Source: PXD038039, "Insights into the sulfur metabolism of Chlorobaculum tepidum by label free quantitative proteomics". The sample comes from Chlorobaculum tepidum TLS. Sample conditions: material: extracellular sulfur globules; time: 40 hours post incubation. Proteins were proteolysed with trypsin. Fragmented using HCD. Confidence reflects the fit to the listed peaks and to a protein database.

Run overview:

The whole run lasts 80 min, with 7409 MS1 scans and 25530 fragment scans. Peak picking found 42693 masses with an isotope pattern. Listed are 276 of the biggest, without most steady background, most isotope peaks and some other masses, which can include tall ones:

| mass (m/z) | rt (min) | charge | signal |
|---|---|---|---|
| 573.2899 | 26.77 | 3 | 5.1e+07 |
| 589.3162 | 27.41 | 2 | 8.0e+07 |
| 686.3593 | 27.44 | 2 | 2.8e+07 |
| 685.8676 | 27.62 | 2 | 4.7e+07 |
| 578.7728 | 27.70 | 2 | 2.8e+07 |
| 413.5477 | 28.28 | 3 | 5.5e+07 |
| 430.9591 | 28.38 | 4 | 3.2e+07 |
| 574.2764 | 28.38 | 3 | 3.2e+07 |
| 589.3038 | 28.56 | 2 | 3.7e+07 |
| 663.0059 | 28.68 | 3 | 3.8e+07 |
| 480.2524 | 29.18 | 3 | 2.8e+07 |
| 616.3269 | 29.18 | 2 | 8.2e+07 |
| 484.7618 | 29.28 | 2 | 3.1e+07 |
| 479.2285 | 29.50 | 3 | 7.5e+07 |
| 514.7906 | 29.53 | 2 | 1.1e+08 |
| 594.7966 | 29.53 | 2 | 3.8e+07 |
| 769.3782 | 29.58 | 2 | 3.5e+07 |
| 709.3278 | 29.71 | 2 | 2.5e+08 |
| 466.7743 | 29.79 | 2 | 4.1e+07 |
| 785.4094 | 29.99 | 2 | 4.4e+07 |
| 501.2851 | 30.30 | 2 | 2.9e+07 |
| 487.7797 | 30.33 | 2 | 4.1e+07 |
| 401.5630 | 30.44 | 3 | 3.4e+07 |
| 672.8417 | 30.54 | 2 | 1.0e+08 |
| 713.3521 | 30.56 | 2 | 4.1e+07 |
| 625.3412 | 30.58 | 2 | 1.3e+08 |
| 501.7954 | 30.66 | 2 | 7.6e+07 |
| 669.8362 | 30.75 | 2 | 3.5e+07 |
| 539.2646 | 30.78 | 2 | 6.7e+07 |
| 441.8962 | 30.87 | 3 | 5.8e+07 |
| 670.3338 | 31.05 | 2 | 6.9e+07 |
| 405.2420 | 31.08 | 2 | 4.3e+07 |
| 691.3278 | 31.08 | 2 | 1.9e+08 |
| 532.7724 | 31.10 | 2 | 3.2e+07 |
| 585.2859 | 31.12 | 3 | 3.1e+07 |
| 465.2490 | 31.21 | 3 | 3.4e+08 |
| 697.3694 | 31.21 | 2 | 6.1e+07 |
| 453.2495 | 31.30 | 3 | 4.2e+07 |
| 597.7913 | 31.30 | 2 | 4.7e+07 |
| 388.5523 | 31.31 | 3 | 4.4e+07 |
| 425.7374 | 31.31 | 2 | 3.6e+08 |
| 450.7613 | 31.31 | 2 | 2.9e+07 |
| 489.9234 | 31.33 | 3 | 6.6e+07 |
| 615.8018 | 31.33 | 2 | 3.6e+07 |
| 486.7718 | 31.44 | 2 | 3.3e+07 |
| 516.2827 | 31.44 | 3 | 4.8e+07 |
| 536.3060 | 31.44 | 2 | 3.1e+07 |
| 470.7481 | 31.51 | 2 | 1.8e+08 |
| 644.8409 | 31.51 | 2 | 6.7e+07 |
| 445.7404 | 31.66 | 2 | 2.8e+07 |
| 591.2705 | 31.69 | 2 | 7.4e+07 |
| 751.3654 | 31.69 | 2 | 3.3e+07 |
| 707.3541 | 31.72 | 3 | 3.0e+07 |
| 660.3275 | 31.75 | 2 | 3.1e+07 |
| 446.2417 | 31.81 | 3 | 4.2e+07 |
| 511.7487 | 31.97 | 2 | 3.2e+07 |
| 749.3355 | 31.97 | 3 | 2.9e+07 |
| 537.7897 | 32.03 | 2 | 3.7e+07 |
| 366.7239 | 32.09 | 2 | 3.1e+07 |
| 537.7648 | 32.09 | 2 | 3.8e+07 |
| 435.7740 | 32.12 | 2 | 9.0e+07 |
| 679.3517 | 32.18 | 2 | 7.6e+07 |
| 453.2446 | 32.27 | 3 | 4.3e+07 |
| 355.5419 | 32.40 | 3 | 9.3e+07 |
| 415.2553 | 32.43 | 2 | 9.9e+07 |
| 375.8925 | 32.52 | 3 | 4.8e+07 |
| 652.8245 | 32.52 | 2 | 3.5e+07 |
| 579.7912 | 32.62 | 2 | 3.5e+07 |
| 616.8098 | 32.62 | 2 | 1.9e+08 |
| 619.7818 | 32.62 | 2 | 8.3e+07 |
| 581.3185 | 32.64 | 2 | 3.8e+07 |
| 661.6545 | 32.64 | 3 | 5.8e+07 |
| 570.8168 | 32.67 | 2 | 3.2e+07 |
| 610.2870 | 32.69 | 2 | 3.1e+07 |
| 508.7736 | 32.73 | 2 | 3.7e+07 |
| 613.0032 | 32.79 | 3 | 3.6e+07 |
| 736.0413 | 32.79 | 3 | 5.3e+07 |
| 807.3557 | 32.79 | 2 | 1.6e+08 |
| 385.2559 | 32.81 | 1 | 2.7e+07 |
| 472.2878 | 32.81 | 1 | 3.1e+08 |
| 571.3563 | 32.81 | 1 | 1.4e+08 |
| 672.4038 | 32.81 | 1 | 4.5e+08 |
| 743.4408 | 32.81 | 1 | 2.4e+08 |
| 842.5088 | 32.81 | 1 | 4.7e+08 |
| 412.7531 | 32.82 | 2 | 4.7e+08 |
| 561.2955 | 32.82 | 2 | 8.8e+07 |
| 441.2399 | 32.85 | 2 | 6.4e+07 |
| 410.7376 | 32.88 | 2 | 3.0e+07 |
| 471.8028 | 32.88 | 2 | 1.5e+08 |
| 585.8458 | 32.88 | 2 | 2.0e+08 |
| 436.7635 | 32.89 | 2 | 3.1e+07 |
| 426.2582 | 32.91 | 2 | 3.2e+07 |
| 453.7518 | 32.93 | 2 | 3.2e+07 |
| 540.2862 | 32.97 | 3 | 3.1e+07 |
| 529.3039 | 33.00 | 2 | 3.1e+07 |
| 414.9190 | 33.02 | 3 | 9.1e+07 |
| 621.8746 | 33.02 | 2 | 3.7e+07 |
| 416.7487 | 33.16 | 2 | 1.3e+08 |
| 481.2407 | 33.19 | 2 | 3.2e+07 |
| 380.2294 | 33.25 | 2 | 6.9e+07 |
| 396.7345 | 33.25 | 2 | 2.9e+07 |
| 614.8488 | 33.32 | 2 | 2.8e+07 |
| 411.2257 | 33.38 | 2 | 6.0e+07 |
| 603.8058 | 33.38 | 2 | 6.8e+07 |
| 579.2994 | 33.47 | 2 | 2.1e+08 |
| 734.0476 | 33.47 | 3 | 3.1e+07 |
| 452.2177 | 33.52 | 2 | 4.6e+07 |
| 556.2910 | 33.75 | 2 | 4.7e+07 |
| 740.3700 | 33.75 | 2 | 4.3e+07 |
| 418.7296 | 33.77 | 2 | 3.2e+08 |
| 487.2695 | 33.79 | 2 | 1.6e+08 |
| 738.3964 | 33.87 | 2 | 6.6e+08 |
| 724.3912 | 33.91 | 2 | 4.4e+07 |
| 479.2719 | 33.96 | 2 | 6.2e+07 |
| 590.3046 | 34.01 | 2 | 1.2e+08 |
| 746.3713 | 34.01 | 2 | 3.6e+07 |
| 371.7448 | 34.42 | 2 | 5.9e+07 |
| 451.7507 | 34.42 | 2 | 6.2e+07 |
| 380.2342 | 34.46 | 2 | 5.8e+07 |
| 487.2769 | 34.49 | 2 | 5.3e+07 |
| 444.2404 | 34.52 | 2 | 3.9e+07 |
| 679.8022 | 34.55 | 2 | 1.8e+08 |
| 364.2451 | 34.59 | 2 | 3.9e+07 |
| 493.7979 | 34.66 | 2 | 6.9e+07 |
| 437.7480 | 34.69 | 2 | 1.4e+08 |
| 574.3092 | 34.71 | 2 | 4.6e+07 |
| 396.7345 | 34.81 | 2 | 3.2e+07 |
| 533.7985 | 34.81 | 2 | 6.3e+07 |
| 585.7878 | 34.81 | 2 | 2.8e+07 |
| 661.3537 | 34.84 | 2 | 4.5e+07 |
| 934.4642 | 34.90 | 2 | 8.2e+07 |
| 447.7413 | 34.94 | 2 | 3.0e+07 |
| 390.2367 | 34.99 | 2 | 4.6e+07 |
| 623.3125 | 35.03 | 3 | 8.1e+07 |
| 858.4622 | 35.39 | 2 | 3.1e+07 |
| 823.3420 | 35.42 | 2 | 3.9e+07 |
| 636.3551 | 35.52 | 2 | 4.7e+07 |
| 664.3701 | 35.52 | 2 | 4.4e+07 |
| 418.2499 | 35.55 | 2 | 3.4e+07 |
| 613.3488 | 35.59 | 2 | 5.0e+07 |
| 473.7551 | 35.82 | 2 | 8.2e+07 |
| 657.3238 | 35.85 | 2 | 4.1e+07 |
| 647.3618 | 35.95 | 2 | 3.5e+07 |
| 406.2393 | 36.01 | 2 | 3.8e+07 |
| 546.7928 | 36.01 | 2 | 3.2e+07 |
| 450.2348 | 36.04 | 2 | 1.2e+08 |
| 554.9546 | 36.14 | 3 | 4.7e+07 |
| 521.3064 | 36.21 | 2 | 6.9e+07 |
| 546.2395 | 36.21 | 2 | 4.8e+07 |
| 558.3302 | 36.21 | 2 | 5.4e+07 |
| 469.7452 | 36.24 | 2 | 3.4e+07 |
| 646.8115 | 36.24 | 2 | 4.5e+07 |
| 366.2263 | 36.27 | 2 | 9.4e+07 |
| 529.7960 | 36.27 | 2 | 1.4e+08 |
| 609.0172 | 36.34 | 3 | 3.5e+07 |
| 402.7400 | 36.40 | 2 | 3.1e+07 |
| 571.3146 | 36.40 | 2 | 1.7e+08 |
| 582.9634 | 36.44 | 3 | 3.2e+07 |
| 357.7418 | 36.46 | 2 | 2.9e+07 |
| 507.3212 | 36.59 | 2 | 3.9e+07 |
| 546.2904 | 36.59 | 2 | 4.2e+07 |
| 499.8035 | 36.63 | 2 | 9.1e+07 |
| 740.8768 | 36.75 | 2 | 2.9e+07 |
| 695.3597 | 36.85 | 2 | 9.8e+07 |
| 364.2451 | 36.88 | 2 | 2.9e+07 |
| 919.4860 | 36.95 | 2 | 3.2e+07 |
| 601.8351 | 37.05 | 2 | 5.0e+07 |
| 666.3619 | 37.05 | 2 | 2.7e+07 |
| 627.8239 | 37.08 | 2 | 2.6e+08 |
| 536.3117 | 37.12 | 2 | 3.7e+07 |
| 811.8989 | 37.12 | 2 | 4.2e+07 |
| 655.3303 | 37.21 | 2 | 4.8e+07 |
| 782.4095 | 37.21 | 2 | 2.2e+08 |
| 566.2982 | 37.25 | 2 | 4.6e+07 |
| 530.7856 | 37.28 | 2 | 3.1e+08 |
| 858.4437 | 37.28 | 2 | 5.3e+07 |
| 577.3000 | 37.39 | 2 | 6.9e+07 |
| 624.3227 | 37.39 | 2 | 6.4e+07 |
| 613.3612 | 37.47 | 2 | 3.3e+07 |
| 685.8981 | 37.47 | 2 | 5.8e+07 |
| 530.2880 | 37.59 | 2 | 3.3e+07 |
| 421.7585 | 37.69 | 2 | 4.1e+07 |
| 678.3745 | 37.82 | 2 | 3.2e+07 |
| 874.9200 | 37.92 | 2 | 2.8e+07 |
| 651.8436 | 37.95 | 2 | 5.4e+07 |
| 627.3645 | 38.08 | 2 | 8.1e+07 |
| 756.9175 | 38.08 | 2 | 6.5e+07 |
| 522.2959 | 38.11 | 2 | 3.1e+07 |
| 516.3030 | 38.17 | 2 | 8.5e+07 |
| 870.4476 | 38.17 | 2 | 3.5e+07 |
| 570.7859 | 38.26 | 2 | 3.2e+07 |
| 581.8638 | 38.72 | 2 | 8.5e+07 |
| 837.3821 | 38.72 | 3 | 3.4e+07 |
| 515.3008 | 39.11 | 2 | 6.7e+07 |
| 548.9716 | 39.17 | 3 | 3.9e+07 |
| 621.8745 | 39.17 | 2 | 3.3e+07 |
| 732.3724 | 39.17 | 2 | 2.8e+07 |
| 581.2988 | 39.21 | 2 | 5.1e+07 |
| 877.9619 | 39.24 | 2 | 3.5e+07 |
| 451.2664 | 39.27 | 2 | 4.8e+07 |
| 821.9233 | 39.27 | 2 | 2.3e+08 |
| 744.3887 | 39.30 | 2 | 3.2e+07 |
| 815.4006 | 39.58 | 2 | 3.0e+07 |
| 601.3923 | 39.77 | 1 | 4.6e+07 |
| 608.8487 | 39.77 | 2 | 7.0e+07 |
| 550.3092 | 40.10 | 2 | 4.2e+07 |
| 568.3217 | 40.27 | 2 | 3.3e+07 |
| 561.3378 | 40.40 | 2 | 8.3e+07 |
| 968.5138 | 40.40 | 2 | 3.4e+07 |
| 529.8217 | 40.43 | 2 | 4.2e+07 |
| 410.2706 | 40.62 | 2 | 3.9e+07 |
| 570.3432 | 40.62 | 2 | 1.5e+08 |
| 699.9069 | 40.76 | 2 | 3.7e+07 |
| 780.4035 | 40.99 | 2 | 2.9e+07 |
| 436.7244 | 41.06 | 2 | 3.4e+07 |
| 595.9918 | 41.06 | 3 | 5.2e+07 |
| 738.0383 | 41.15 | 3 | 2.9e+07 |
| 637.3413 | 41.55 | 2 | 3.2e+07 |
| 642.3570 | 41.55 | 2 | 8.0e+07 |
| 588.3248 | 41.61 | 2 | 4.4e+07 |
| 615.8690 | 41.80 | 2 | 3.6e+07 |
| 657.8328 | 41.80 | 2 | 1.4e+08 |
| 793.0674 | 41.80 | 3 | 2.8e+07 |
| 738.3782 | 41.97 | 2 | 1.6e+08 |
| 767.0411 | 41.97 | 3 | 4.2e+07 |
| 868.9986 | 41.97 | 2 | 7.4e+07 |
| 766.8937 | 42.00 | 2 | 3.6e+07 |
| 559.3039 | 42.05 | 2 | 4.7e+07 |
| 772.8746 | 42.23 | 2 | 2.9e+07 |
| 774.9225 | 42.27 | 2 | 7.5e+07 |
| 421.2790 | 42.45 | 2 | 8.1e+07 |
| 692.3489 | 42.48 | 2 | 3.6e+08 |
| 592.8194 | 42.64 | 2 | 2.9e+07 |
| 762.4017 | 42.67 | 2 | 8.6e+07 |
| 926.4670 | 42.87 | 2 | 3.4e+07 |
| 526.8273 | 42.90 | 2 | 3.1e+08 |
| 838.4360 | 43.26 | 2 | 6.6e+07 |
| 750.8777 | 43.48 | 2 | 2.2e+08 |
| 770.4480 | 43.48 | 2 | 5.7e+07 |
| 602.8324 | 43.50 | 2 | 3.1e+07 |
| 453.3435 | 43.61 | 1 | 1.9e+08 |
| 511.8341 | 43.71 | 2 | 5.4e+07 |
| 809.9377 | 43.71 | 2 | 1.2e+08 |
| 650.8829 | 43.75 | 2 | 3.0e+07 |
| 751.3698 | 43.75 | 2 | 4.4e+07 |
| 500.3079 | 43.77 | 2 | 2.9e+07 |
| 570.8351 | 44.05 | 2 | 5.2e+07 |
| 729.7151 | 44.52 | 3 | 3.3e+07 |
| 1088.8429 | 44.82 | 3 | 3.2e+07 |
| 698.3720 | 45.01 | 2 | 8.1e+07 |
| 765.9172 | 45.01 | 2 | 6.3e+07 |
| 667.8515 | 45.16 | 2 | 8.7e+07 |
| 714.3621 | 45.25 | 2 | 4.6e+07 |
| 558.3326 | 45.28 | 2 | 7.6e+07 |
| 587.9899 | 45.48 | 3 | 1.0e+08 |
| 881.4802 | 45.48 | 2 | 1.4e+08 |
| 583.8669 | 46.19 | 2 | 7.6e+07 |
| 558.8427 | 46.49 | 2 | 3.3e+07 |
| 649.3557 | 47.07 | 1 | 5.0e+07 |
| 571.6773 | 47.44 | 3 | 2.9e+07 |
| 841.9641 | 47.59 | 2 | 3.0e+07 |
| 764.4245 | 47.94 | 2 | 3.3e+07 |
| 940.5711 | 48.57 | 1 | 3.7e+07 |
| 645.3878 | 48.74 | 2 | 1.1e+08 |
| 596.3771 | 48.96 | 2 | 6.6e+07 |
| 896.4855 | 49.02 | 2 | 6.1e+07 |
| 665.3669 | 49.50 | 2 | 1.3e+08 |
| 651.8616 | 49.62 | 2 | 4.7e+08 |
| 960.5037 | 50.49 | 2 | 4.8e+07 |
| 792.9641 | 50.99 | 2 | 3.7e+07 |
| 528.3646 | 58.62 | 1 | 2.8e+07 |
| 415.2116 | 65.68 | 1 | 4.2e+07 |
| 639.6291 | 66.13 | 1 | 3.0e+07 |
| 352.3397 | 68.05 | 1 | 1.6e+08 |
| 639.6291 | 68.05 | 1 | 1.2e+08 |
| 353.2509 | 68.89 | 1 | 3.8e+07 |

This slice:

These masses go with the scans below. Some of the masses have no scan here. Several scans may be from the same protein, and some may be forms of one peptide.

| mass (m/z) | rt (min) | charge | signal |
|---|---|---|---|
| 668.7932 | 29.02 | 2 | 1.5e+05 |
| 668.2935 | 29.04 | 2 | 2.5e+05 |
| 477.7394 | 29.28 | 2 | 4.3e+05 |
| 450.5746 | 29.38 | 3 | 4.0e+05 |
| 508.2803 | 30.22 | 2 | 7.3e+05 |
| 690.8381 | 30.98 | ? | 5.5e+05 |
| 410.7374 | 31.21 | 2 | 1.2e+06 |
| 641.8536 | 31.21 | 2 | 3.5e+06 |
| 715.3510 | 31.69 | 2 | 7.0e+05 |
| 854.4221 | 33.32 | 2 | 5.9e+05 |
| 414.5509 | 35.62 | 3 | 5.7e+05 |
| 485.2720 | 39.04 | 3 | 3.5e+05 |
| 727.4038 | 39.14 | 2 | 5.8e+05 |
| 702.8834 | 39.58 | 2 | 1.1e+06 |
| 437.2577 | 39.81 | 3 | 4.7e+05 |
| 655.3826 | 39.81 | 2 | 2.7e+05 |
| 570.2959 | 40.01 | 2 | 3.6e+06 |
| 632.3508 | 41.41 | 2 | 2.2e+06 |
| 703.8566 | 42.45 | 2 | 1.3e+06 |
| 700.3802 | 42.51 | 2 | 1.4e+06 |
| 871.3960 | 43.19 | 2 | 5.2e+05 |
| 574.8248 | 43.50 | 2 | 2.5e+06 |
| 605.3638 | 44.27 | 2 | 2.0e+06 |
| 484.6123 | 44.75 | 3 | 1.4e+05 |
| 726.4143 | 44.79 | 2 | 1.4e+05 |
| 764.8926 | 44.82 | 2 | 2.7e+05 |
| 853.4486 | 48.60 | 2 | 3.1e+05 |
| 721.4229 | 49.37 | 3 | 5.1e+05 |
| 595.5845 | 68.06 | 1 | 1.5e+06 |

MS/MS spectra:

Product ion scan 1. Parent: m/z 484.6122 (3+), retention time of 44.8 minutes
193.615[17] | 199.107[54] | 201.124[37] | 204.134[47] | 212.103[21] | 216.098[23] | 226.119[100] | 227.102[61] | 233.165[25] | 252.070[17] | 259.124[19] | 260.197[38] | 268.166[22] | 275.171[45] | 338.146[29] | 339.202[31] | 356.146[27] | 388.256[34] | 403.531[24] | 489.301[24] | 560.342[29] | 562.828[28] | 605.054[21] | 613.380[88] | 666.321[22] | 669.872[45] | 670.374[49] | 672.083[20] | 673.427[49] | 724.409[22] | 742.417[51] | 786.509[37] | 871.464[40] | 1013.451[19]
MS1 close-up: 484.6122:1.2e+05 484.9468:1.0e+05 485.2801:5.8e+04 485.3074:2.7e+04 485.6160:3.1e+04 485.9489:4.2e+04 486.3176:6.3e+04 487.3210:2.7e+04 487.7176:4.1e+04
Potential peptides:
1. LSQAEHLLATLAGK | firm
Protein: ABC-type export system, outer membrane channel protein (CT0554, Q8KEX8)
Interpreted peaks:
y2: 204.134
y3: 275.171
y4: 388.256
y5: 489.301
y6: 560.342
y7: 673.427
y8: 786.509
y13 2+: 669.872
b2: 201.124
b6: 666.321
internal-AEH: 338.146
y13 2+ 13C: 670.374

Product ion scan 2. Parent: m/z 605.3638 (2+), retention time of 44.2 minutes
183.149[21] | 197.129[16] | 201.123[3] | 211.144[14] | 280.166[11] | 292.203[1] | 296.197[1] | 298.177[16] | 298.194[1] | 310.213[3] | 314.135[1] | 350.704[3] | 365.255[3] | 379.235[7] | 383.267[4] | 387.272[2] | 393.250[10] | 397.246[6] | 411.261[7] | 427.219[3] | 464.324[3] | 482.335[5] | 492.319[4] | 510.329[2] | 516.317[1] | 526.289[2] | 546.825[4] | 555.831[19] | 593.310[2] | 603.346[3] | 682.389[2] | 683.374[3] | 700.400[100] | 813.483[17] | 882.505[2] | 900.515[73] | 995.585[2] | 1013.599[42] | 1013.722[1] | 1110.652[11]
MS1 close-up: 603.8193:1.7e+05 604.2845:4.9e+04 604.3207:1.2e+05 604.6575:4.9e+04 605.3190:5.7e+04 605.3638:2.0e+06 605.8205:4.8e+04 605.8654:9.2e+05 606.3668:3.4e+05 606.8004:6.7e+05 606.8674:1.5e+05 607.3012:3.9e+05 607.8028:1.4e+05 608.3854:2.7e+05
Potential peptides:
1. VPLSLPSELVR | firm
Protein: ABC-type export system, outer membrane channel protein (CT0554, Q8KEX8)
Interpreted peaks:
y3: 387.272
y4: 516.317
y5: 603.346
y6: 700.400
y6 2+: 350.704
y7: 813.483
y8: 900.515
y9: 1013.599
y10: 1110.652
y10 2+: 555.831
b2: 197.129
b3: 310.213
b4: 397.246
b5: 510.329
y6-H2O: 682.389
y6-NH3: 683.374
y8-H2O: 882.505
y9-H2O: 995.585
y10-H2O 2+: 546.825
b3-H2O: 292.203
b4-H2O: 379.235
b5-H2O: 492.319
a5: 482.335
internal-PL-CO: 183.149
internal-LS: 201.123
internal-PL: 211.144
internal-PLS-H2O: 280.166
internal-PLS: 298.177
internal-PSE: 314.135
internal-PLSL: 411.261
internal-LPSE: 427.219
internal-PSELV: 526.289

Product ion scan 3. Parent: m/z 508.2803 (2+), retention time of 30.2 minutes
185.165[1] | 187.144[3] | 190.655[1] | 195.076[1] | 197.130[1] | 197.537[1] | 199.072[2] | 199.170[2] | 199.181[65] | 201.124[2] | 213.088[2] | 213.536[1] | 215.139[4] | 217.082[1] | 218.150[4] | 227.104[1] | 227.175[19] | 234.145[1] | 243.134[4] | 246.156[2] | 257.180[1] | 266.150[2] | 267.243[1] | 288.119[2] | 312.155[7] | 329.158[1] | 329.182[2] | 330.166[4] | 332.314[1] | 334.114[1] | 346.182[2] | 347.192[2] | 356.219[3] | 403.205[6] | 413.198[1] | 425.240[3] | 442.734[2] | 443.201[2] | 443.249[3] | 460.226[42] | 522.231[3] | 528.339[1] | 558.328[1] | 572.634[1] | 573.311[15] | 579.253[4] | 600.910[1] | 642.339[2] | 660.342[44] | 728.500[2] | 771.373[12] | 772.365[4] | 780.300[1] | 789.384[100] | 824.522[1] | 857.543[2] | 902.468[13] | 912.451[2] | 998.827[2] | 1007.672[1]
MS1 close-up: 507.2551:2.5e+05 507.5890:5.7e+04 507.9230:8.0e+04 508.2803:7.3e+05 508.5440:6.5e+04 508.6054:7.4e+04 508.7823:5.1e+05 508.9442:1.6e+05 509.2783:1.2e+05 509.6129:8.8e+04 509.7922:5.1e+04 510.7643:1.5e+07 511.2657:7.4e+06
Potential peptides:
1. IIESLGGNGR | firm
Protein: Transcriptional regulator, AsnC family (CT1412, Q8KCK3)
Interpreted peaks:
y3: 346.182
y4: 403.205
y5: 460.226
y6: 573.311
y7: 660.342
y8: 789.384
y9: 902.468
b2: 227.175
b3: 356.219
b4: 443.249
y3-NH3: 329.158
y5-NH3: 443.201
y8-H2O: 771.373
y8-NH3: 772.365
y9-H2O 2+: 442.734
b4-H2O: 425.240
a2: 199.181
internal-ES-H2O: 199.072
internal-SL: 201.124
internal-IE-CO: 215.139
internal-ES: 217.082
internal-IE: 243.134
internal-IES-H2O: 312.155
internal-IES: 330.166

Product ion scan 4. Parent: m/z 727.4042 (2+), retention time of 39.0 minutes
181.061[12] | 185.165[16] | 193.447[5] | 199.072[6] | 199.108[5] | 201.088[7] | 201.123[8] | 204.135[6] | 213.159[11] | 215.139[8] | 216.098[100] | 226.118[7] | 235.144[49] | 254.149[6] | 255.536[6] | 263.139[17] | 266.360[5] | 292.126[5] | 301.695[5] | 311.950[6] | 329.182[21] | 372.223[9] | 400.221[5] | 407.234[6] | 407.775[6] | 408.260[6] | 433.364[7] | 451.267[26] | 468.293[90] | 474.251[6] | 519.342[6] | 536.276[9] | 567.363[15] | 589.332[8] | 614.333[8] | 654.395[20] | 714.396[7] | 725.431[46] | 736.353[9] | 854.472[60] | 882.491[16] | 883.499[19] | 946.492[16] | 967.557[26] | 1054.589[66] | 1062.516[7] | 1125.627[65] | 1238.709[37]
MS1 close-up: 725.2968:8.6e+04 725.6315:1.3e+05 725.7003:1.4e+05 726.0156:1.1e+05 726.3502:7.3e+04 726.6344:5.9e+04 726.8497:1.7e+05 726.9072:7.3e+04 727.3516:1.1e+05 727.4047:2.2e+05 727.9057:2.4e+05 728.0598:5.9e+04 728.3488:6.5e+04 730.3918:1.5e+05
Potential peptides:
1. SQIASLEASVPPVR | firm
Protein: ABC-type export system, outer membrane channel protein (CT0554, Q8KEX8)
Interpreted peaks:
y4: 468.293
y5: 567.363
y6: 654.395
y7: 725.431
y8: 854.472
y9: 967.557
y10: 1054.589
y11: 1125.627
y12: 1238.709
b2: 216.098
b3: 329.182
b4: 400.221
y4-NH3: 451.267
b2-NH3: 199.072
a4: 372.223
internal-EA: 201.088
internal-SL: 201.123
Probable co-eluting peptide: YVEDPLAEEM(ox)LK, charge 2, m/z 726.85; its peaks: b2 263.139, y3 407.234, y4 536.276, y6 736.353, y8 946.492

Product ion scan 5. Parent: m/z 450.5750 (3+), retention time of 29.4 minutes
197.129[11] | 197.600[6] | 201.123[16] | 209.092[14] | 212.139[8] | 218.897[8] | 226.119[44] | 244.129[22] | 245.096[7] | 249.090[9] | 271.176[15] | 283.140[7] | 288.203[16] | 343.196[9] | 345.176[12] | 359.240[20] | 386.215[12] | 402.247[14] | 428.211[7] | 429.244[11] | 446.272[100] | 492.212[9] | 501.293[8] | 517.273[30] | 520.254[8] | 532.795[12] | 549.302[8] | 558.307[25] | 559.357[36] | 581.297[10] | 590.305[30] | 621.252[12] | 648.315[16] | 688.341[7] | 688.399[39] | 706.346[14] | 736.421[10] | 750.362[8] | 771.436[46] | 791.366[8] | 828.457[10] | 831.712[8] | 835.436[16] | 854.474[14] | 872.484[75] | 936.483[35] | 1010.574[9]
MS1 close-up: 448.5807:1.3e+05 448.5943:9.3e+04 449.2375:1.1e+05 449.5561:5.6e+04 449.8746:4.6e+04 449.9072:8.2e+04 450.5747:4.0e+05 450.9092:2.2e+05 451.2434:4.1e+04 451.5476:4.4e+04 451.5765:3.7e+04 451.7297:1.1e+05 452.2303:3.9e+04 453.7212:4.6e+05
Potential peptides:
1. AVDKTM(ox)EISAIR | firm
Protein: Molybdenum cofactor biosynthesis bifunctional protein (moaCB, P59014)
Interpreted peaks:
y2: 288.203
y3: 359.240
y4: 446.272
y5: 559.357
y6: 688.399
y7: 835.436
y8: 936.483
y9 2+: 532.795
y10 2+: 590.305
b7: 791.366
y2-NH3: 271.176
y4-NH3: 429.244
y7-CH4SO: 771.436
y8-CH4SO: 872.484
y10-CH4SO 2+: 558.307
y10-H2O 2+: 581.297
internal-IS: 201.123
internal-DK: 244.129
internal-TM(ox): 249.090
internal-VDK: 343.196
internal-DKT: 345.176
internal-DKTM(ox): 492.212

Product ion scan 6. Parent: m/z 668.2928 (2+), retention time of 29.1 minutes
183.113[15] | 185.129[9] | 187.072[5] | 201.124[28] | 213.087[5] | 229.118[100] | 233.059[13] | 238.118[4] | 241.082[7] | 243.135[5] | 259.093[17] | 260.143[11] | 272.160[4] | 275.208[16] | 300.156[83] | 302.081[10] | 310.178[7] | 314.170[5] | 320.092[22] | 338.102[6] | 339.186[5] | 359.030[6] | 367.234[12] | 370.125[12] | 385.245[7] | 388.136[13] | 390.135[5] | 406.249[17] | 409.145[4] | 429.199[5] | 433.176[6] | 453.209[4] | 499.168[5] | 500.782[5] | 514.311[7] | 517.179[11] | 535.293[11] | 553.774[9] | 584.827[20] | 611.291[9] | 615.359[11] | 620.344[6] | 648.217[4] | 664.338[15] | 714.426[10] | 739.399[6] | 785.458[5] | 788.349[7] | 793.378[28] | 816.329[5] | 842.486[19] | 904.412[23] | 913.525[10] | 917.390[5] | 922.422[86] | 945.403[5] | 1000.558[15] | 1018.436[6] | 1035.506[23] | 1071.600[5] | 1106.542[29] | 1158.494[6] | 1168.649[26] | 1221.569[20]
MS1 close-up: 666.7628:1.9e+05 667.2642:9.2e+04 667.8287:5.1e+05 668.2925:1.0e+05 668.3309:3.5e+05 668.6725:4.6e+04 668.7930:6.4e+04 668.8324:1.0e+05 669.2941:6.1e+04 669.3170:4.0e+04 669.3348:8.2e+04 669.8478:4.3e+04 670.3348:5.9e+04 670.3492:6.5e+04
Potential peptides:
1. IGM(ox)TEAYDEYK | fair
Protein: DUF721 domain-containing protein (CT2287, Q8KA82), if the peptide is right
Interpreted peaks:
y2: 310.178
y6: 788.349
y7: 917.390
y8: 1018.436
y10-CH4SO: 1158.494

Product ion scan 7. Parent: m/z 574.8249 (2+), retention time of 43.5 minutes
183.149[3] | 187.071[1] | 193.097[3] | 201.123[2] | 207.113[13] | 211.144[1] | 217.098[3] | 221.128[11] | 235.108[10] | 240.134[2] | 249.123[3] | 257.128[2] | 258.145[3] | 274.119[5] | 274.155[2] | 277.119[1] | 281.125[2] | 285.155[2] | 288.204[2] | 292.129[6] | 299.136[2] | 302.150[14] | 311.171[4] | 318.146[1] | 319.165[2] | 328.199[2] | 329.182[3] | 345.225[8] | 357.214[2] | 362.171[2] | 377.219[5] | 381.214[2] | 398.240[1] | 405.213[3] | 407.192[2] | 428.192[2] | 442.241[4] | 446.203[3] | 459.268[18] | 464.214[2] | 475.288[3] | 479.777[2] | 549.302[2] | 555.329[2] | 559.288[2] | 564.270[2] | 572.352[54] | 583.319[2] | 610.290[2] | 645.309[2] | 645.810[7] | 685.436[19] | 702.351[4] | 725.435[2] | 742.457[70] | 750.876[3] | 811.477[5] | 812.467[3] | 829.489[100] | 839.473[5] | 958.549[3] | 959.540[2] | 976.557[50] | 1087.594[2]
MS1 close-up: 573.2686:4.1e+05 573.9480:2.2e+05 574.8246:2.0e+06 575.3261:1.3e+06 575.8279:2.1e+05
Potential peptides:
1. ATFSGIINGLR | firm
Protein: Citrate lyase, subunit1 (CT1089, Q8KDG1)
Interpreted peaks:
y2: 288.204
y3: 345.225
y4: 459.268
y5: 572.352
y6: 685.436
y7: 742.457
y8: 829.489
y9: 976.557
b4: 407.192
b5: 464.214
y3-NH3: 328.199
y4-NH3: 442.241
y5-NH3: 555.329
y7-NH3: 725.435
y8-H2O: 811.477
y8-NH3: 812.467
y9-H2O: 958.549
y9-NH3: 959.540
y9-H2O 2+: 479.777
b3-H2O: 302.150
b5-H2O: 446.203
b6-H2O: 559.288
internal-FS-CO: 207.113
internal-FS-H2O: 217.098
internal-TF-CO: 221.128
internal-FS: 235.108
internal-SGI-H2O: 240.134
internal-TF: 249.123
internal-SGI: 258.145
internal-FSG-H2O: 274.119
internal-ING: 285.155
internal-FSG: 292.129
internal-GIIN: 398.240
internal-FSGI: 405.213

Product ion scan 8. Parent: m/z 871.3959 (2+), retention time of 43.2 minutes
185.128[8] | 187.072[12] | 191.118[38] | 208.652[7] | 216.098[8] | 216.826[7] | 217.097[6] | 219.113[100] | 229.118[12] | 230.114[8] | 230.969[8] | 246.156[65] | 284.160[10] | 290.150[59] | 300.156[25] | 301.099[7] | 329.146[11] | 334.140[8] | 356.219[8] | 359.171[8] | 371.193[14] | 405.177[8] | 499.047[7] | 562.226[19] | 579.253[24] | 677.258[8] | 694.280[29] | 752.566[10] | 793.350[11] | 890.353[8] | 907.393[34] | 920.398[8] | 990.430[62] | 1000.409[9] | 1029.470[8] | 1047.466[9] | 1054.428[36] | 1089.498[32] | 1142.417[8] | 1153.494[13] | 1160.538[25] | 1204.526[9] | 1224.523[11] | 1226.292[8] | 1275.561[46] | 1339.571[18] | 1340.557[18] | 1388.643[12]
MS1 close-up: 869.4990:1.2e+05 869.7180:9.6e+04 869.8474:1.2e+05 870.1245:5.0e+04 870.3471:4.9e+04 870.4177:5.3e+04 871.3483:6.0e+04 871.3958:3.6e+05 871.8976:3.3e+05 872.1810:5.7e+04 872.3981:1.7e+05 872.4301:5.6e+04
Potential peptides:
1. FAALDAVM(ox)NVDW(diox)DAR | good
Protein: Citrate lyase, subunit1 (CT1089, Q8KDG1)
Interpreted peaks:
y2: 246.156
y4: 579.253
y5: 694.280
y6: 793.350
y7: 907.393
y8: 1054.428
y9: 1153.494
y10: 1224.523
y11: 1339.571
b2: 219.113
b3: 290.150
y4-NH3: 562.226
y5-NH3: 677.258
y8-CH4SO: 990.430
y9-CH4SO: 1089.498
y10-CH4SO: 1160.538
y11-CH4SO: 1275.561
y12-CH4SO: 1388.643
a2: 191.118
internal-AL: 185.128
internal-DA: 187.072
internal-LD: 229.118
internal-ALD: 300.156
internal-NVD: 329.146
internal-AALD: 371.193

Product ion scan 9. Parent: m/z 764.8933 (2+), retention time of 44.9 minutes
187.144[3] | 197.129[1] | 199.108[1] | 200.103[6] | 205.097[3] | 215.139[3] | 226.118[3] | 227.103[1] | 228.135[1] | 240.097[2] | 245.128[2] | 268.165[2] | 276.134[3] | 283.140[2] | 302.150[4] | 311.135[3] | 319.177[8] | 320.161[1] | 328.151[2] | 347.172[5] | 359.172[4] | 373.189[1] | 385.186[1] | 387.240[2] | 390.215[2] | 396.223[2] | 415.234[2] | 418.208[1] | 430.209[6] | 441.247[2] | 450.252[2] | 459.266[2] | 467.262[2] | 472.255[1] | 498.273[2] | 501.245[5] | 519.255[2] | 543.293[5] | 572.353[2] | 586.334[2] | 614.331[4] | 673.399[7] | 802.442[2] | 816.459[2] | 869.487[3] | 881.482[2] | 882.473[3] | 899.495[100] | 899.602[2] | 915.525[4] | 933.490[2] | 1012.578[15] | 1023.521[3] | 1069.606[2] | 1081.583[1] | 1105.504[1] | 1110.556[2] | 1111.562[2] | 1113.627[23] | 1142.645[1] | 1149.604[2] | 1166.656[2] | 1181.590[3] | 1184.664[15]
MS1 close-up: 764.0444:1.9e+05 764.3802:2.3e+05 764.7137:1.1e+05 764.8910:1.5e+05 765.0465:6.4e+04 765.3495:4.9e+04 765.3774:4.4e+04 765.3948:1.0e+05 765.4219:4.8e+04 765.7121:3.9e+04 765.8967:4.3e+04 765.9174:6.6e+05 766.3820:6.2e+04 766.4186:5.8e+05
Potential peptides:
1. (pyro)-QQAATLPIM(ox)GAGPFK | tentative
Protein: Peptide ABC transporter, periplasmic peptide-binding protein, putative (CT1420, Q8KCJ8), if the peptide is right
Interpreted peaks:
y9: 933.490
b2: 240.097
b3: 311.135
y9-CH4SO: 869.487
a3: 283.140

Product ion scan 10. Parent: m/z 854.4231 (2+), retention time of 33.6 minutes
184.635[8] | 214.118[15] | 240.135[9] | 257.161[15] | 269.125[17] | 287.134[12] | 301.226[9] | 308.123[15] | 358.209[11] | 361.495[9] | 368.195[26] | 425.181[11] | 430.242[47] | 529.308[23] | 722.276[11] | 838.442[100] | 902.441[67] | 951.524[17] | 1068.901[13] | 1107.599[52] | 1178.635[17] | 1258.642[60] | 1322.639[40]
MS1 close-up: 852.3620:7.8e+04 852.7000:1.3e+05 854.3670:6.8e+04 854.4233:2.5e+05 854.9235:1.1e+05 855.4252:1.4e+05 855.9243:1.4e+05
Potential peptides: none found

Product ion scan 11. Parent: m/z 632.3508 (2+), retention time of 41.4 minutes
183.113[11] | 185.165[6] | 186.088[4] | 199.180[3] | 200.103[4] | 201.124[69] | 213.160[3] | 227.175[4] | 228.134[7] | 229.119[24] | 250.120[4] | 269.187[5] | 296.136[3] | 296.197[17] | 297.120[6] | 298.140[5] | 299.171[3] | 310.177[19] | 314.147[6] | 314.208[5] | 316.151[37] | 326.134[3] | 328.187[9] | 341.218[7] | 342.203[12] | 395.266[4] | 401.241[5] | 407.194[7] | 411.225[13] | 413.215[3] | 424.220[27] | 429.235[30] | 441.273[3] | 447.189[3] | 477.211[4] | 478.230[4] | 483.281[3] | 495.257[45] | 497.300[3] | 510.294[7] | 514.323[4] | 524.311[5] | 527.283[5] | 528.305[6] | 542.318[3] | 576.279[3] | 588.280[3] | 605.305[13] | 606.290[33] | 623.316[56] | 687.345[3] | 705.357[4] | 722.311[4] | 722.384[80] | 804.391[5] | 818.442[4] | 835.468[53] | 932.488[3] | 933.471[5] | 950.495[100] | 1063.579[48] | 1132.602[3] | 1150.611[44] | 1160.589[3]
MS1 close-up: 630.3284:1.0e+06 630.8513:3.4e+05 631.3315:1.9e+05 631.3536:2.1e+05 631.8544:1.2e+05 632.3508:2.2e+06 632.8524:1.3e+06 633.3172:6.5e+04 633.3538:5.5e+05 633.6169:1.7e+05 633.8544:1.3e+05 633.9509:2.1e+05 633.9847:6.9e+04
Potential peptides:
1. LSLDLVQANYK | firm
Protein: ABC-type export system, outer membrane channel protein (CT0554, Q8KEX8)
Interpreted peaks:
y2: 310.177
y3: 424.220
y4: 495.257
y5: 623.316
y6: 722.384
y7: 835.468
y8: 950.495
y9: 1063.579
y10: 1150.611
b2: 201.124
b3: 314.208
b4: 429.235
b5: 542.318
y3-NH3: 407.194
y4-NH3: 478.230
y5-NH3: 606.290
y6-NH3: 705.357
y7-NH3: 818.442
y8-H2O: 932.488
y8-NH3: 933.471
y10-H2O: 1132.602
b2-H2O: 183.113
b3-H2O: 296.197
b4-H2O: 411.225
b5-H2O: 524.311
a4: 401.241
a5: 514.323
internal-LV-CO: 185.165
internal-AN: 186.088
internal-QA: 200.103
internal-LV: 213.160
internal-VQ: 228.134
internal-LD: 229.119
internal-SLD-H2O: 298.140
internal-VQA: 299.171
internal-QAN: 314.147
internal-SLD: 316.151
internal-DLV: 328.187
internal-LVQ: 341.218
internal-LDL: 342.203
internal-VQAN: 413.215
internal-LDLV: 441.273
internal-QANY: 477.211

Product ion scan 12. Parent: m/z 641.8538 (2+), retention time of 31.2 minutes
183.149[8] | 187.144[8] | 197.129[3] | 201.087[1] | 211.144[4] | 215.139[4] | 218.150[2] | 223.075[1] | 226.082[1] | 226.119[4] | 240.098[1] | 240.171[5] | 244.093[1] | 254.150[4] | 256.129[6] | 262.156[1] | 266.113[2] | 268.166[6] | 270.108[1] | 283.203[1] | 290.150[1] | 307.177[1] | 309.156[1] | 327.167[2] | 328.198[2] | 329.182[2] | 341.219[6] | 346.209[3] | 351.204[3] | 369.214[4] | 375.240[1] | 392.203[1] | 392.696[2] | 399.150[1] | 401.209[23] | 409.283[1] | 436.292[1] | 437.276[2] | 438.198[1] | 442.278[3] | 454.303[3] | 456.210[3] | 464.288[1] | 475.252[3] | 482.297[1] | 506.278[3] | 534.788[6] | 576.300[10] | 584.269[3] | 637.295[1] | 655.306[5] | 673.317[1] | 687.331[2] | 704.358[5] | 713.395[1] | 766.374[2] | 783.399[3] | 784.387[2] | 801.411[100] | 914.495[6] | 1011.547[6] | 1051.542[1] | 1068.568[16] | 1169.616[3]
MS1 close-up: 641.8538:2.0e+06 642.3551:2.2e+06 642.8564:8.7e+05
Potential peptides:
1. LTGPLPQTEQAK | firm
Protein: Peptide ABC transporter, periplasmic peptide-binding protein, putative (CT1420, Q8KCJ8)
Interpreted peaks:
y2: 218.150
y3: 346.209
y4: 475.252
y5: 576.300
y6: 704.358
y7: 801.411
y7 2+: 401.209
y8: 914.495
y9: 1011.547
y9 2+: 506.278
y10: 1068.568
y10 2+: 534.788
y11: 1169.616
b2: 215.139
b4: 369.214
b5: 482.297
y3-H2O: 328.198
y3-NH3: 329.182
y6-NH3: 687.331
y7-H2O: 783.399
y7-NH3: 784.387
y7-H2O 2+: 392.203
y7-NH3 2+: 392.696
y10-NH3: 1051.542
b2-H2O: 197.129
b3-H2O: 254.150
b4-H2O: 351.204
b5-H2O: 464.288
a2: 187.144
a4: 341.219
a5: 454.303
internal-PL-CO: 183.149
internal-PL: 211.144
internal-PQ: 226.119
internal-TGP: 256.129
internal-GPL: 268.166
internal-PQT-H2O: 309.156
internal-PQT: 327.167
internal-PQTE: 456.210
internal-PQTEQ: 584.269
internal-PQTEQA: 655.306

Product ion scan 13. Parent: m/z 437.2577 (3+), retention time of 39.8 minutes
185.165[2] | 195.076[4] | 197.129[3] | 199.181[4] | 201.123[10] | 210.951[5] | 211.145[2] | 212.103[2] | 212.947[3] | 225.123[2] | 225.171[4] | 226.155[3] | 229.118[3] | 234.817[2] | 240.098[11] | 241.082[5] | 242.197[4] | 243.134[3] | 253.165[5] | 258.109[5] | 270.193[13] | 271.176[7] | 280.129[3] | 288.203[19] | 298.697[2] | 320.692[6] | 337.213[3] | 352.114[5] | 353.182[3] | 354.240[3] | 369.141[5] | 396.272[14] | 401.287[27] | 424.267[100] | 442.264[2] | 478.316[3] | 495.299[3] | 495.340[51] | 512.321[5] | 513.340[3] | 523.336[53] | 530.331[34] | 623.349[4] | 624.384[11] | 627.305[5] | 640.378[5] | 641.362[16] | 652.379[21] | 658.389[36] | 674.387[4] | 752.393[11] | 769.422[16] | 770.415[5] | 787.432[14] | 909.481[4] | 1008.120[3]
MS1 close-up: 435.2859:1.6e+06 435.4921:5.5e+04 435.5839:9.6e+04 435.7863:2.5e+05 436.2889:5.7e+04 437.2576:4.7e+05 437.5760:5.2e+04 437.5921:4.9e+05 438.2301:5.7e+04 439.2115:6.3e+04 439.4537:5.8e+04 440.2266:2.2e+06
Potential peptides:
1. RLPGVEQELLR | firm
Protein: Molybdenum cofactor biosynthesis bifunctional protein (moaCB, P59014)
Interpreted peaks:
y2: 288.203
y3: 401.287
y4: 530.331
y5: 658.389
y6: 787.432
b2: 270.193
b4: 424.267
b5: 523.336
b6: 652.379
b8: 909.481
y2-NH3: 271.176
y4-H2O: 512.321
y5-H2O: 640.378
y5-NH3: 641.362
y5-H2O 2+: 320.692
y6-H2O: 769.422
b2-NH3: 253.165
a2: 242.197
a4: 396.272
a5: 495.340
a6: 624.384
internal-VE-CO: 201.123
internal-LP: 211.145
internal-EL-H2O: 225.123
internal-VE: 229.118
internal-EQ-H2O: 240.098
internal-EL: 243.134
internal-EQ: 258.109

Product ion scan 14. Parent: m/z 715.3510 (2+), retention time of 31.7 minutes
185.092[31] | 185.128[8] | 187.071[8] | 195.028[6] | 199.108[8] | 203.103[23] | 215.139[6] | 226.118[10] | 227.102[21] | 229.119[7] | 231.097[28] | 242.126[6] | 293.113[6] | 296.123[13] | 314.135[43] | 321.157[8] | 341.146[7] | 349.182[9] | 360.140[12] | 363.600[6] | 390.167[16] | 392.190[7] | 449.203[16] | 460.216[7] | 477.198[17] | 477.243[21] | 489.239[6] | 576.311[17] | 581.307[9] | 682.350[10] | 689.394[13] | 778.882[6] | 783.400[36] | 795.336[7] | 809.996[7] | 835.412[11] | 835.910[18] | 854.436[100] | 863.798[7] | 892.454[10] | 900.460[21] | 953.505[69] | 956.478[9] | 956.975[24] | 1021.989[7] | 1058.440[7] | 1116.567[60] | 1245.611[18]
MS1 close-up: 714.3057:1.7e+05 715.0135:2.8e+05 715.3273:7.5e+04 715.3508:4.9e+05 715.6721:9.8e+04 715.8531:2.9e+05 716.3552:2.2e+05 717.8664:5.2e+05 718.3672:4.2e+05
Potential peptides:
1. SPEYVATTTAAYR | firm
Protein: Collagenase (prtC, Q8KB99)
Interpreted peaks:
y5: 581.307
y6: 682.350
y7: 783.400
y8: 854.436
y9: 953.505
y10: 1116.567
y11: 1245.611
b2: 185.092
b3: 314.135
b4: 477.198
y2-NH3: 321.157
y3-NH3: 392.190
b3-H2O: 296.123
a4: 449.203
internal-PE-CO: 199.108
internal-TT: 203.103
internal-PE: 227.102
internal-EY: 293.113
internal-PEY: 390.167

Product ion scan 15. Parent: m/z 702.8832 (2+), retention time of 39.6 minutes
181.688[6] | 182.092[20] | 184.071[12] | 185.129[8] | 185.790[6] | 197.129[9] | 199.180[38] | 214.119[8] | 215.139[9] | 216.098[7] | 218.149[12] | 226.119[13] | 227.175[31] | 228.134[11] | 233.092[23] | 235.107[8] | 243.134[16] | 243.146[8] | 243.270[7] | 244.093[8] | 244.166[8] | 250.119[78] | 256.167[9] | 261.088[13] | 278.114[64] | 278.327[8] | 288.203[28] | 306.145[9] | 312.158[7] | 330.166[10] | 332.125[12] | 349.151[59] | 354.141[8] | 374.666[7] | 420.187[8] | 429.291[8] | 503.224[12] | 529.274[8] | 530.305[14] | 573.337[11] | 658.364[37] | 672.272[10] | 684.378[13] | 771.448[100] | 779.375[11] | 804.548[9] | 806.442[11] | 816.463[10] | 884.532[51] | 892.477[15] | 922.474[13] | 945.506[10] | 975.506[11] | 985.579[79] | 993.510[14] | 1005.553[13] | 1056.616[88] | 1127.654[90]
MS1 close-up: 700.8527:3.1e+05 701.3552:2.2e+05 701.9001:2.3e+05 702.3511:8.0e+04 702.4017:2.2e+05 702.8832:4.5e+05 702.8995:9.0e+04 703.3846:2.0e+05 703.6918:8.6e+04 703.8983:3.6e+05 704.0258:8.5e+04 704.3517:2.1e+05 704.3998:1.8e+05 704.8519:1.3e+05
Potential peptides:
1. NYAATIIQQNLR | firm
Protein: Peptide ABC transporter, periplasmic peptide-binding protein, putative (CT1420, Q8KCJ8)
Interpreted peaks:
y2: 288.203
y4: 530.305
y5: 658.364
y6: 771.448
y7: 884.532
y8: 985.579
y9: 1056.616
y10: 1127.654
b2: 278.114
b3: 349.151
b4: 420.187
b2-NH3: 261.088
b3-NH3: 332.125
b5-H2O: 503.224
a2: 250.119
internal-TI-H2O: 197.129
internal-II-CO: 199.180
internal-TI: 215.139
internal-II: 227.175
internal-NL: 228.134
internal-YA: 235.107
internal-YAA: 306.145

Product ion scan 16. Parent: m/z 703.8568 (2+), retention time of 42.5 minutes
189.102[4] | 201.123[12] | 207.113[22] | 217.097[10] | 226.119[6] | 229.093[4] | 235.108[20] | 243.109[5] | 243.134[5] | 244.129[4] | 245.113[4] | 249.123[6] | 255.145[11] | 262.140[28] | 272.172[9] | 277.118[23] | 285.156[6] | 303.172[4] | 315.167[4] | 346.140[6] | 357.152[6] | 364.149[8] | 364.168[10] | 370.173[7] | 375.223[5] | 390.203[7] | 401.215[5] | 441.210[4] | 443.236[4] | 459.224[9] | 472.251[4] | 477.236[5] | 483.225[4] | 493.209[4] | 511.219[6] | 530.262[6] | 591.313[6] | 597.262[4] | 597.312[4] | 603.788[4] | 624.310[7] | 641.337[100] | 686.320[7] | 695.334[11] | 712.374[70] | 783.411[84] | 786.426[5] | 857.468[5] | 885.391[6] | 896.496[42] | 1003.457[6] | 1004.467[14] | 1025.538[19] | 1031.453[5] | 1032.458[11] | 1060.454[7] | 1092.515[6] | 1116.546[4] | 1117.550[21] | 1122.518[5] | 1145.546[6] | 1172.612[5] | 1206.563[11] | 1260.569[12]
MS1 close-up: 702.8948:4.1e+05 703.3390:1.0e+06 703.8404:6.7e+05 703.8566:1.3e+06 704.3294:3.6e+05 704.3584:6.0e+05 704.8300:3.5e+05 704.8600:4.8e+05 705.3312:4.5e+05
Potential peptides:
1. FSFELAAPTGNPR | firm
Protein: Peptide ABC transporter, periplasmic peptide-binding protein, putative (CT1420, Q8KCJ8)
Interpreted peaks:
y2: 272.172
y4: 443.236
y6: 641.337
y7: 712.374
y8: 783.411
y9: 896.496
y10: 1025.538
y11: 1172.612
b2: 235.108
b4: 511.219
b6: 695.334
y2-NH3: 255.145
b2-H2O: 217.097
b3-H2O: 364.168
b4-H2O: 493.209
a2: 207.113
a4: 483.225
internal-EL: 243.134
internal-FE-CO: 249.123
internal-FE: 277.118
internal-SFE-H2O: 346.140
internal-SFE: 364.149
internal-PTGN: 370.173
internal-FEL: 390.203
internal-SFEL: 477.236

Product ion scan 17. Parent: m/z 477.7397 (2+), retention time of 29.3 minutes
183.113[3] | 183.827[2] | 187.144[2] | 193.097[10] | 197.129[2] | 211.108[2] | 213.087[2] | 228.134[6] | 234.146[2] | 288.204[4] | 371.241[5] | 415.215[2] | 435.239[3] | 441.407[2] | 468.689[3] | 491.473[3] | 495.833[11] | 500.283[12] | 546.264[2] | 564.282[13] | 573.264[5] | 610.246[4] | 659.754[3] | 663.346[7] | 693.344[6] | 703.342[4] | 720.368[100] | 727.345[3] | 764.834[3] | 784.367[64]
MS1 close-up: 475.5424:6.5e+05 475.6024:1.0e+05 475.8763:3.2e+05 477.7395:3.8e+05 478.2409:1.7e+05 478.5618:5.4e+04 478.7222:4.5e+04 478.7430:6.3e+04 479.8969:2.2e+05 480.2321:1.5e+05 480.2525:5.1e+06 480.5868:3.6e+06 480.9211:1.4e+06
Potential peptides:
1. AVGYEM(ox)IR | firm
Protein: DUF721 domain-containing protein (CT2287, Q8KA82)
Interpreted peaks:
y2: 288.204
y3: 435.239
y4: 564.282
y5: 727.345
y6: 784.367
b3: 228.134
y3-CH4SO: 371.241
y4-CH4SO: 500.283
y5-CH4SO: 663.346
y6-CH4SO: 720.368

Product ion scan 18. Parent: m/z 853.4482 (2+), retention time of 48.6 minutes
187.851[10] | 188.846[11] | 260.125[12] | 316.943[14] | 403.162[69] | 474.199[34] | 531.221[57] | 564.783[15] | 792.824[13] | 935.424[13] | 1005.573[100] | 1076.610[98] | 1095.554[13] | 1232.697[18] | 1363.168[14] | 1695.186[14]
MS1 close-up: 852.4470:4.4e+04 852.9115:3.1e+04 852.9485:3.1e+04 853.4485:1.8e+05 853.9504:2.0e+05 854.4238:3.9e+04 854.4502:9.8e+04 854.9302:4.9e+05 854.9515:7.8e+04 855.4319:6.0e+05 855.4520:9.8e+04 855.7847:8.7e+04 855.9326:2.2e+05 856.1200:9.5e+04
Potential peptides:
1. (pyro)-QYQAGVAPYSSVLALR | good
Protein: ABC-type export system, outer membrane channel protein (CT0554, Q8KEX8)
Interpreted peaks:
y9: 1005.573
y10: 1076.610
y12: 1232.697
b3: 403.162
b4: 474.199
b5: 531.221

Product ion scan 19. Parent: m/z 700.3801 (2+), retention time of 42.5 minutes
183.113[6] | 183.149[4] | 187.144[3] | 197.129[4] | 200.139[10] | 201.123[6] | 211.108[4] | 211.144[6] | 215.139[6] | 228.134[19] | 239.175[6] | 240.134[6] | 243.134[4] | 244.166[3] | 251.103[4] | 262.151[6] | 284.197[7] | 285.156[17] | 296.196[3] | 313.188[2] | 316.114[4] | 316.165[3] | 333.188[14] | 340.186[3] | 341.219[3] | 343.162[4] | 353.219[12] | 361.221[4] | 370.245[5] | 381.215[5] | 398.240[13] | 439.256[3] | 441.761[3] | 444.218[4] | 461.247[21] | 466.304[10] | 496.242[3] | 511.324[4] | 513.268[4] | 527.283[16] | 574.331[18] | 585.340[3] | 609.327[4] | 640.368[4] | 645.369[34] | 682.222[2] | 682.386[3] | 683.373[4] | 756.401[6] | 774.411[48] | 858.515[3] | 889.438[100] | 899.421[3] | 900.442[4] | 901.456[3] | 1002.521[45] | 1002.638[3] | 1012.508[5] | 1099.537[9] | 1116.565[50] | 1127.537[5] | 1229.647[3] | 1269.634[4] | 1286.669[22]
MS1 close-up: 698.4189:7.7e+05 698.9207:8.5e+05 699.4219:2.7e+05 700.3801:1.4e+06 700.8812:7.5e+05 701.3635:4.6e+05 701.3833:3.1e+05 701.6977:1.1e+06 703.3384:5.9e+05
Potential peptides:
1. IGLNLDEAIQASR | firm
Protein: Citrate lyase, subunit1 (CT1089, Q8KDG1)
Interpreted peaks:
y2: 262.151
y3: 333.188
y4: 461.247
y5: 574.331
y6: 645.369
y7: 774.411
y8: 889.438
y9: 1002.521
y10: 1116.565
y11: 1229.647
y12: 1286.669
b3: 284.197
b4: 398.240
b5: 511.324
y3-NH3: 316.165
y4-NH3: 444.218
y7-H2O: 756.401
y10-NH3: 1099.537
y12-NH3: 1269.634
b4-NH3: 381.215
b6-NH3: 609.327
a4: 370.245
internal-LN-CO: 200.139
internal-LN: 228.134
internal-GLN: 285.156
internal-AIQ: 313.188
internal-DEA: 316.114
internal-LNL: 341.219
internal-NLD: 343.162

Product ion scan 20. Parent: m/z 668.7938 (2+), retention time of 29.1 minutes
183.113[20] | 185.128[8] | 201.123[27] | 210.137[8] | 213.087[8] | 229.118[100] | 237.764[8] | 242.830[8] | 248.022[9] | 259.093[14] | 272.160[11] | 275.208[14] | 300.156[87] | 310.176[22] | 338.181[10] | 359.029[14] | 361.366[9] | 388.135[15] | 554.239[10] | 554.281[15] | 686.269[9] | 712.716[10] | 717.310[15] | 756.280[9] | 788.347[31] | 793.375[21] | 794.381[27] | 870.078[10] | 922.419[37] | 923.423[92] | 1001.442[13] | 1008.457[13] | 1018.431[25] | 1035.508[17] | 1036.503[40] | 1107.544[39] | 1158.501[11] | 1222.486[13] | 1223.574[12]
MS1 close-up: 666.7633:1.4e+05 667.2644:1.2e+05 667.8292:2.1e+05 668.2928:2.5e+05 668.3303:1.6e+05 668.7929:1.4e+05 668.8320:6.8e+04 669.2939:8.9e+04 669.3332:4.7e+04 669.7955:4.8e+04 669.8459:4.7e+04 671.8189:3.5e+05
Potential peptides:
1. IGM(ox)TEAYDEYK with an M+1 precursor | good
Protein: DUF721 domain-containing protein (CT2287, Q8KA82)
Interpreted peaks:
y2: 310.176
y4: 554.239
y5: 717.310
y6: 788.347
y8: 1018.431
y10: 1222.486

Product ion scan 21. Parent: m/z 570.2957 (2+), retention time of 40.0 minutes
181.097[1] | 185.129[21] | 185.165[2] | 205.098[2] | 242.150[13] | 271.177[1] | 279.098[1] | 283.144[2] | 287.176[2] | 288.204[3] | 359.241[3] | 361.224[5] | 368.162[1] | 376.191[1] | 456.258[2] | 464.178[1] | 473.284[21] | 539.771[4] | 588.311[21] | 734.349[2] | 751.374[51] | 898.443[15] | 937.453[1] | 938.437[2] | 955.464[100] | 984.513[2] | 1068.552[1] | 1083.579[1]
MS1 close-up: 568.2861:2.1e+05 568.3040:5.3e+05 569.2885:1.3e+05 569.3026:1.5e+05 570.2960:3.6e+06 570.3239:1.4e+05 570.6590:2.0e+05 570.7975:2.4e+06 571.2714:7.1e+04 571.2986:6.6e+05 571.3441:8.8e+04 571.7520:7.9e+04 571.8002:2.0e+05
Potential peptides:
1. ALGFYDNALR | firm
Protein: Fibrobacter succinogenes major paralogous domain-containing protein (CT0060, Q8KGA8)
Interpreted peaks:
y2: 288.204
y3: 359.241
y4: 473.284
y5: 588.311
y6: 751.374
y6 2+: 376.191
y7: 898.443
y8: 955.464
y9: 1068.552
b2: 185.129
b3: 242.150
y2-NH3: 271.177
y4-NH3: 456.258
y6-NH3: 734.349
y8-H2O: 937.453
y8-NH3: 938.437
internal-GF: 205.098
internal-YD: 279.098
internal-GFY: 368.162
internal-YDNA: 464.178

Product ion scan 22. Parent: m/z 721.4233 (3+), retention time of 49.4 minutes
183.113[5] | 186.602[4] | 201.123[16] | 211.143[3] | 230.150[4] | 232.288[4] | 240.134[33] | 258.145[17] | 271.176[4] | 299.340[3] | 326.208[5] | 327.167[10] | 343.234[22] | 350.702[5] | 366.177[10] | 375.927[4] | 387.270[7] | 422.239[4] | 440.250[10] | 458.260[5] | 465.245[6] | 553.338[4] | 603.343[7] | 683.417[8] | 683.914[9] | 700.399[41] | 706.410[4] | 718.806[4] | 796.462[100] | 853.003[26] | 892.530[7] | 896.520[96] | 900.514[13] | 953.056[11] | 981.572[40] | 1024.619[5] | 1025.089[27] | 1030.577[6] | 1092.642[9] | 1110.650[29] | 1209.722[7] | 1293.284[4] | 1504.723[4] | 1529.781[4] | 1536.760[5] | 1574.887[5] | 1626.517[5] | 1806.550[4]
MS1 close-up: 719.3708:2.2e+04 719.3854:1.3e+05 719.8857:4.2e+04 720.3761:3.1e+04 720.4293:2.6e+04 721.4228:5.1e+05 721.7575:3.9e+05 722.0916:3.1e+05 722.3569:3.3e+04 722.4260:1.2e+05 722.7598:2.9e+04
Relative to scan 2, this peptide measures about 952.54 Da heavier. The peaks in common include scan 2's y3, y5, y6, y6 2+, y8 and y10.
Potential peptides:
1. LSGISLPERVPLSLPSELVR | firm
Protein: ABC-type export system, outer membrane channel protein (CT0554, Q8KEX8)
Interpreted peaks:
y3: 387.270
y5: 603.343
y6: 700.399
y6 2+: 350.702
y8: 900.514
y10: 1110.650
y11: 1209.722
y12 2+: 683.417
y14 2+: 796.462
y15 2+: 853.003
y16 2+: 896.520
y17 2+: 953.056
y18 2+: 981.572
y19 2+: 1025.089
b2: 201.123
b3: 258.145
b5: 458.260
y10-H2O: 1092.642
y14-NH3: 1574.887
b2-H2O: 183.113
b3-H2O: 240.134
b5-H2O: 440.250
b6-H2O: 553.338
a3: 230.150
internal-LP: 211.143
y12 2+ 13C: 683.914

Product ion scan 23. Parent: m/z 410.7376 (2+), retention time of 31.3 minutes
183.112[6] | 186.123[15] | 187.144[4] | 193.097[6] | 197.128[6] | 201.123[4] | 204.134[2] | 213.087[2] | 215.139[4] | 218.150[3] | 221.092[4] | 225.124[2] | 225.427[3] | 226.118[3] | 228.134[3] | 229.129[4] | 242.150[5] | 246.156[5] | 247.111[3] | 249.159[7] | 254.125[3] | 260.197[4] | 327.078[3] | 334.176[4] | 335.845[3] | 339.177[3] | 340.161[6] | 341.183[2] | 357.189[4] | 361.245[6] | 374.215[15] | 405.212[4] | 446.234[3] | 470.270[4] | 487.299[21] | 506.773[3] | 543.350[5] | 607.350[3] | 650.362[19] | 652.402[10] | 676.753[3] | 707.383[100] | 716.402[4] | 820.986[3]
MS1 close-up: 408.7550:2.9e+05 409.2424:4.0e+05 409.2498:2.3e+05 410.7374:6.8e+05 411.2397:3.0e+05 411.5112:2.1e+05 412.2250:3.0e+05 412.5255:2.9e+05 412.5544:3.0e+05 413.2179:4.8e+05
Potential peptides:
1. IGYLQAR | firm
Protein: ABC-type export system, outer membrane channel protein (CT0554, Q8KEX8)
Interpreted peaks:
y2: 246.156
y3: 374.215
y4: 487.299
y5: 650.362
y6: 707.383
b3: 334.176
y2-NH3: 229.129
y3-NH3: 357.189
y4-NH3: 470.270
internal-GY-CO: 193.097
internal-GY: 221.092
internal-LQ: 242.150
internal-YLQ: 405.212

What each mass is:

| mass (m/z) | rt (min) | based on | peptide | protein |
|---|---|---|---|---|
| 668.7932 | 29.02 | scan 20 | IGM(ox)TEAYDEYK with an M+1 precursor | DUF721 domain-containing protein (Q8KA82) |
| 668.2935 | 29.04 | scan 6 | IGM(ox)TEAYDEYK (uncertain) | DUF721 domain-containing protein (Q8KA82), if the peptide is right |
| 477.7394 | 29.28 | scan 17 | AVGYEM(ox)IR | DUF721 domain-containing protein (Q8KA82) |
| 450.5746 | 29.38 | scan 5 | AVDKTM(ox)EISAIR | moaCB |
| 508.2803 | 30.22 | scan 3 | IIESLGGNGR | Transcriptional regulator, AsnC family (Q8KCK3) |
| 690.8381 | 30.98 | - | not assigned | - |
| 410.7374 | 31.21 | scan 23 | IGYLQAR | ABC-type export system, outer membrane channel protein (Q8KEX8) |
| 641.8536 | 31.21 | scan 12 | LTGPLPQTEQAK | Peptide ABC transporter, periplasmic peptide-binding protein, putative (Q8KCJ8) |
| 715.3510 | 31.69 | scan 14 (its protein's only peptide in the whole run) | SPEYVATTTAAYR | prtC (rests on one peptide) |
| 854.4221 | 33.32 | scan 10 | not assigned | - |
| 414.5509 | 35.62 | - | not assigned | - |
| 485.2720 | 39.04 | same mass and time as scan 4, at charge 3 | SQIASLEASVPPVR | ABC-type export system, outer membrane channel protein (Q8KEX8) |
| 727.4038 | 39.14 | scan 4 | SQIASLEASVPPVR | ABC-type export system, outer membrane channel protein (Q8KEX8) |
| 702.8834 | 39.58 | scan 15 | NYAATIIQQNLR | Peptide ABC transporter, periplasmic peptide-binding protein, putative (Q8KCJ8) |
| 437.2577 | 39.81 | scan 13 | RLPGVEQELLR | moaCB |
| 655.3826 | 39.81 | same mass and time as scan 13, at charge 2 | RLPGVEQELLR | moaCB |
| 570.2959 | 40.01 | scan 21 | ALGFYDNALR | Fibrobacter succinogenes major paralogous domain-containing protein (Q8KGA8) |
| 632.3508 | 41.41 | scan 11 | LSLDLVQANYK | ABC-type export system, outer membrane channel protein (Q8KEX8) |
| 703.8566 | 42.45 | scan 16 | FSFELAAPTGNPR | Peptide ABC transporter, periplasmic peptide-binding protein, putative (Q8KCJ8) |
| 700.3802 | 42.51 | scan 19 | IGLNLDEAIQASR | Citrate lyase, subunit1 (Q8KDG1) |
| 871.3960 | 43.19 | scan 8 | FAALDAVM(ox)NVDW(diox)DAR | Citrate lyase, subunit1 (Q8KDG1) |
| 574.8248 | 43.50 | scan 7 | ATFSGIINGLR | Citrate lyase, subunit1 (Q8KDG1) |
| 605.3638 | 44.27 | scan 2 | VPLSLPSELVR | ABC-type export system, outer membrane channel protein (Q8KEX8) |
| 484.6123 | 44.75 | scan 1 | LSQAEHLLATLAGK | ABC-type export system, outer membrane channel protein (Q8KEX8) |
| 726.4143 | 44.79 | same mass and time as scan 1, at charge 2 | LSQAEHLLATLAGK | ABC-type export system, outer membrane channel protein (Q8KEX8) |
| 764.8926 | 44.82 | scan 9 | (pyro)-QQAATLPIM(ox)GAGPFK (uncertain) | Peptide ABC transporter, periplasmic peptide-binding protein, putative (Q8KCJ8), if the peptide is right |
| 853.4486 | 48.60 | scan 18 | (pyro)-QYQAGVAPYSSVLALR | ABC-type export system, outer membrane channel protein (Q8KEX8) |
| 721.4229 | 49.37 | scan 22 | LSGISLPERVPLSLPSELVR | ABC-type export system, outer membrane channel protein (Q8KEX8) |
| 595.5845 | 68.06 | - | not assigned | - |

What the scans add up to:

- Scans 1, 2, 4, 11, 18, 22 and 23: 7 peptides of ABC-type export system, outer membrane channel protein (CT0554, Q8KEX8). These scans cover residues 232-261, 264-277, 289-308, 433-443 and 464-470 of its 500 residues.
- Scans 5 and 13: 2 peptides of Molybdenum cofactor biosynthesis bifunctional protein (moaCB, P59014). These scans cover residues 129-140 and 244-254 of its 312 residues.
- Scans 7, 8 and 19: 3 peptides of Citrate lyase, subunit1 (CT1089, Q8KDG1). These scans cover residues 66-78, 201-215 and 330-340 of its 398 residues.
- Scans 12, 15 and 16: 3 peptides of Peptide ABC transporter, periplasmic peptide-binding protein, putative (CT1420, Q8KCJ8). These scans cover residues 417-429, 431-442 and 512-523 of its 577 residues. Scan 9 may belong here too.
- Scans 17 and 20: 2 peptides of DUF721 domain-containing protein (CT2287, Q8KA82). These scans cover residues 23-33 and 87-94 of its 99 residues. Scan 6 may belong here too.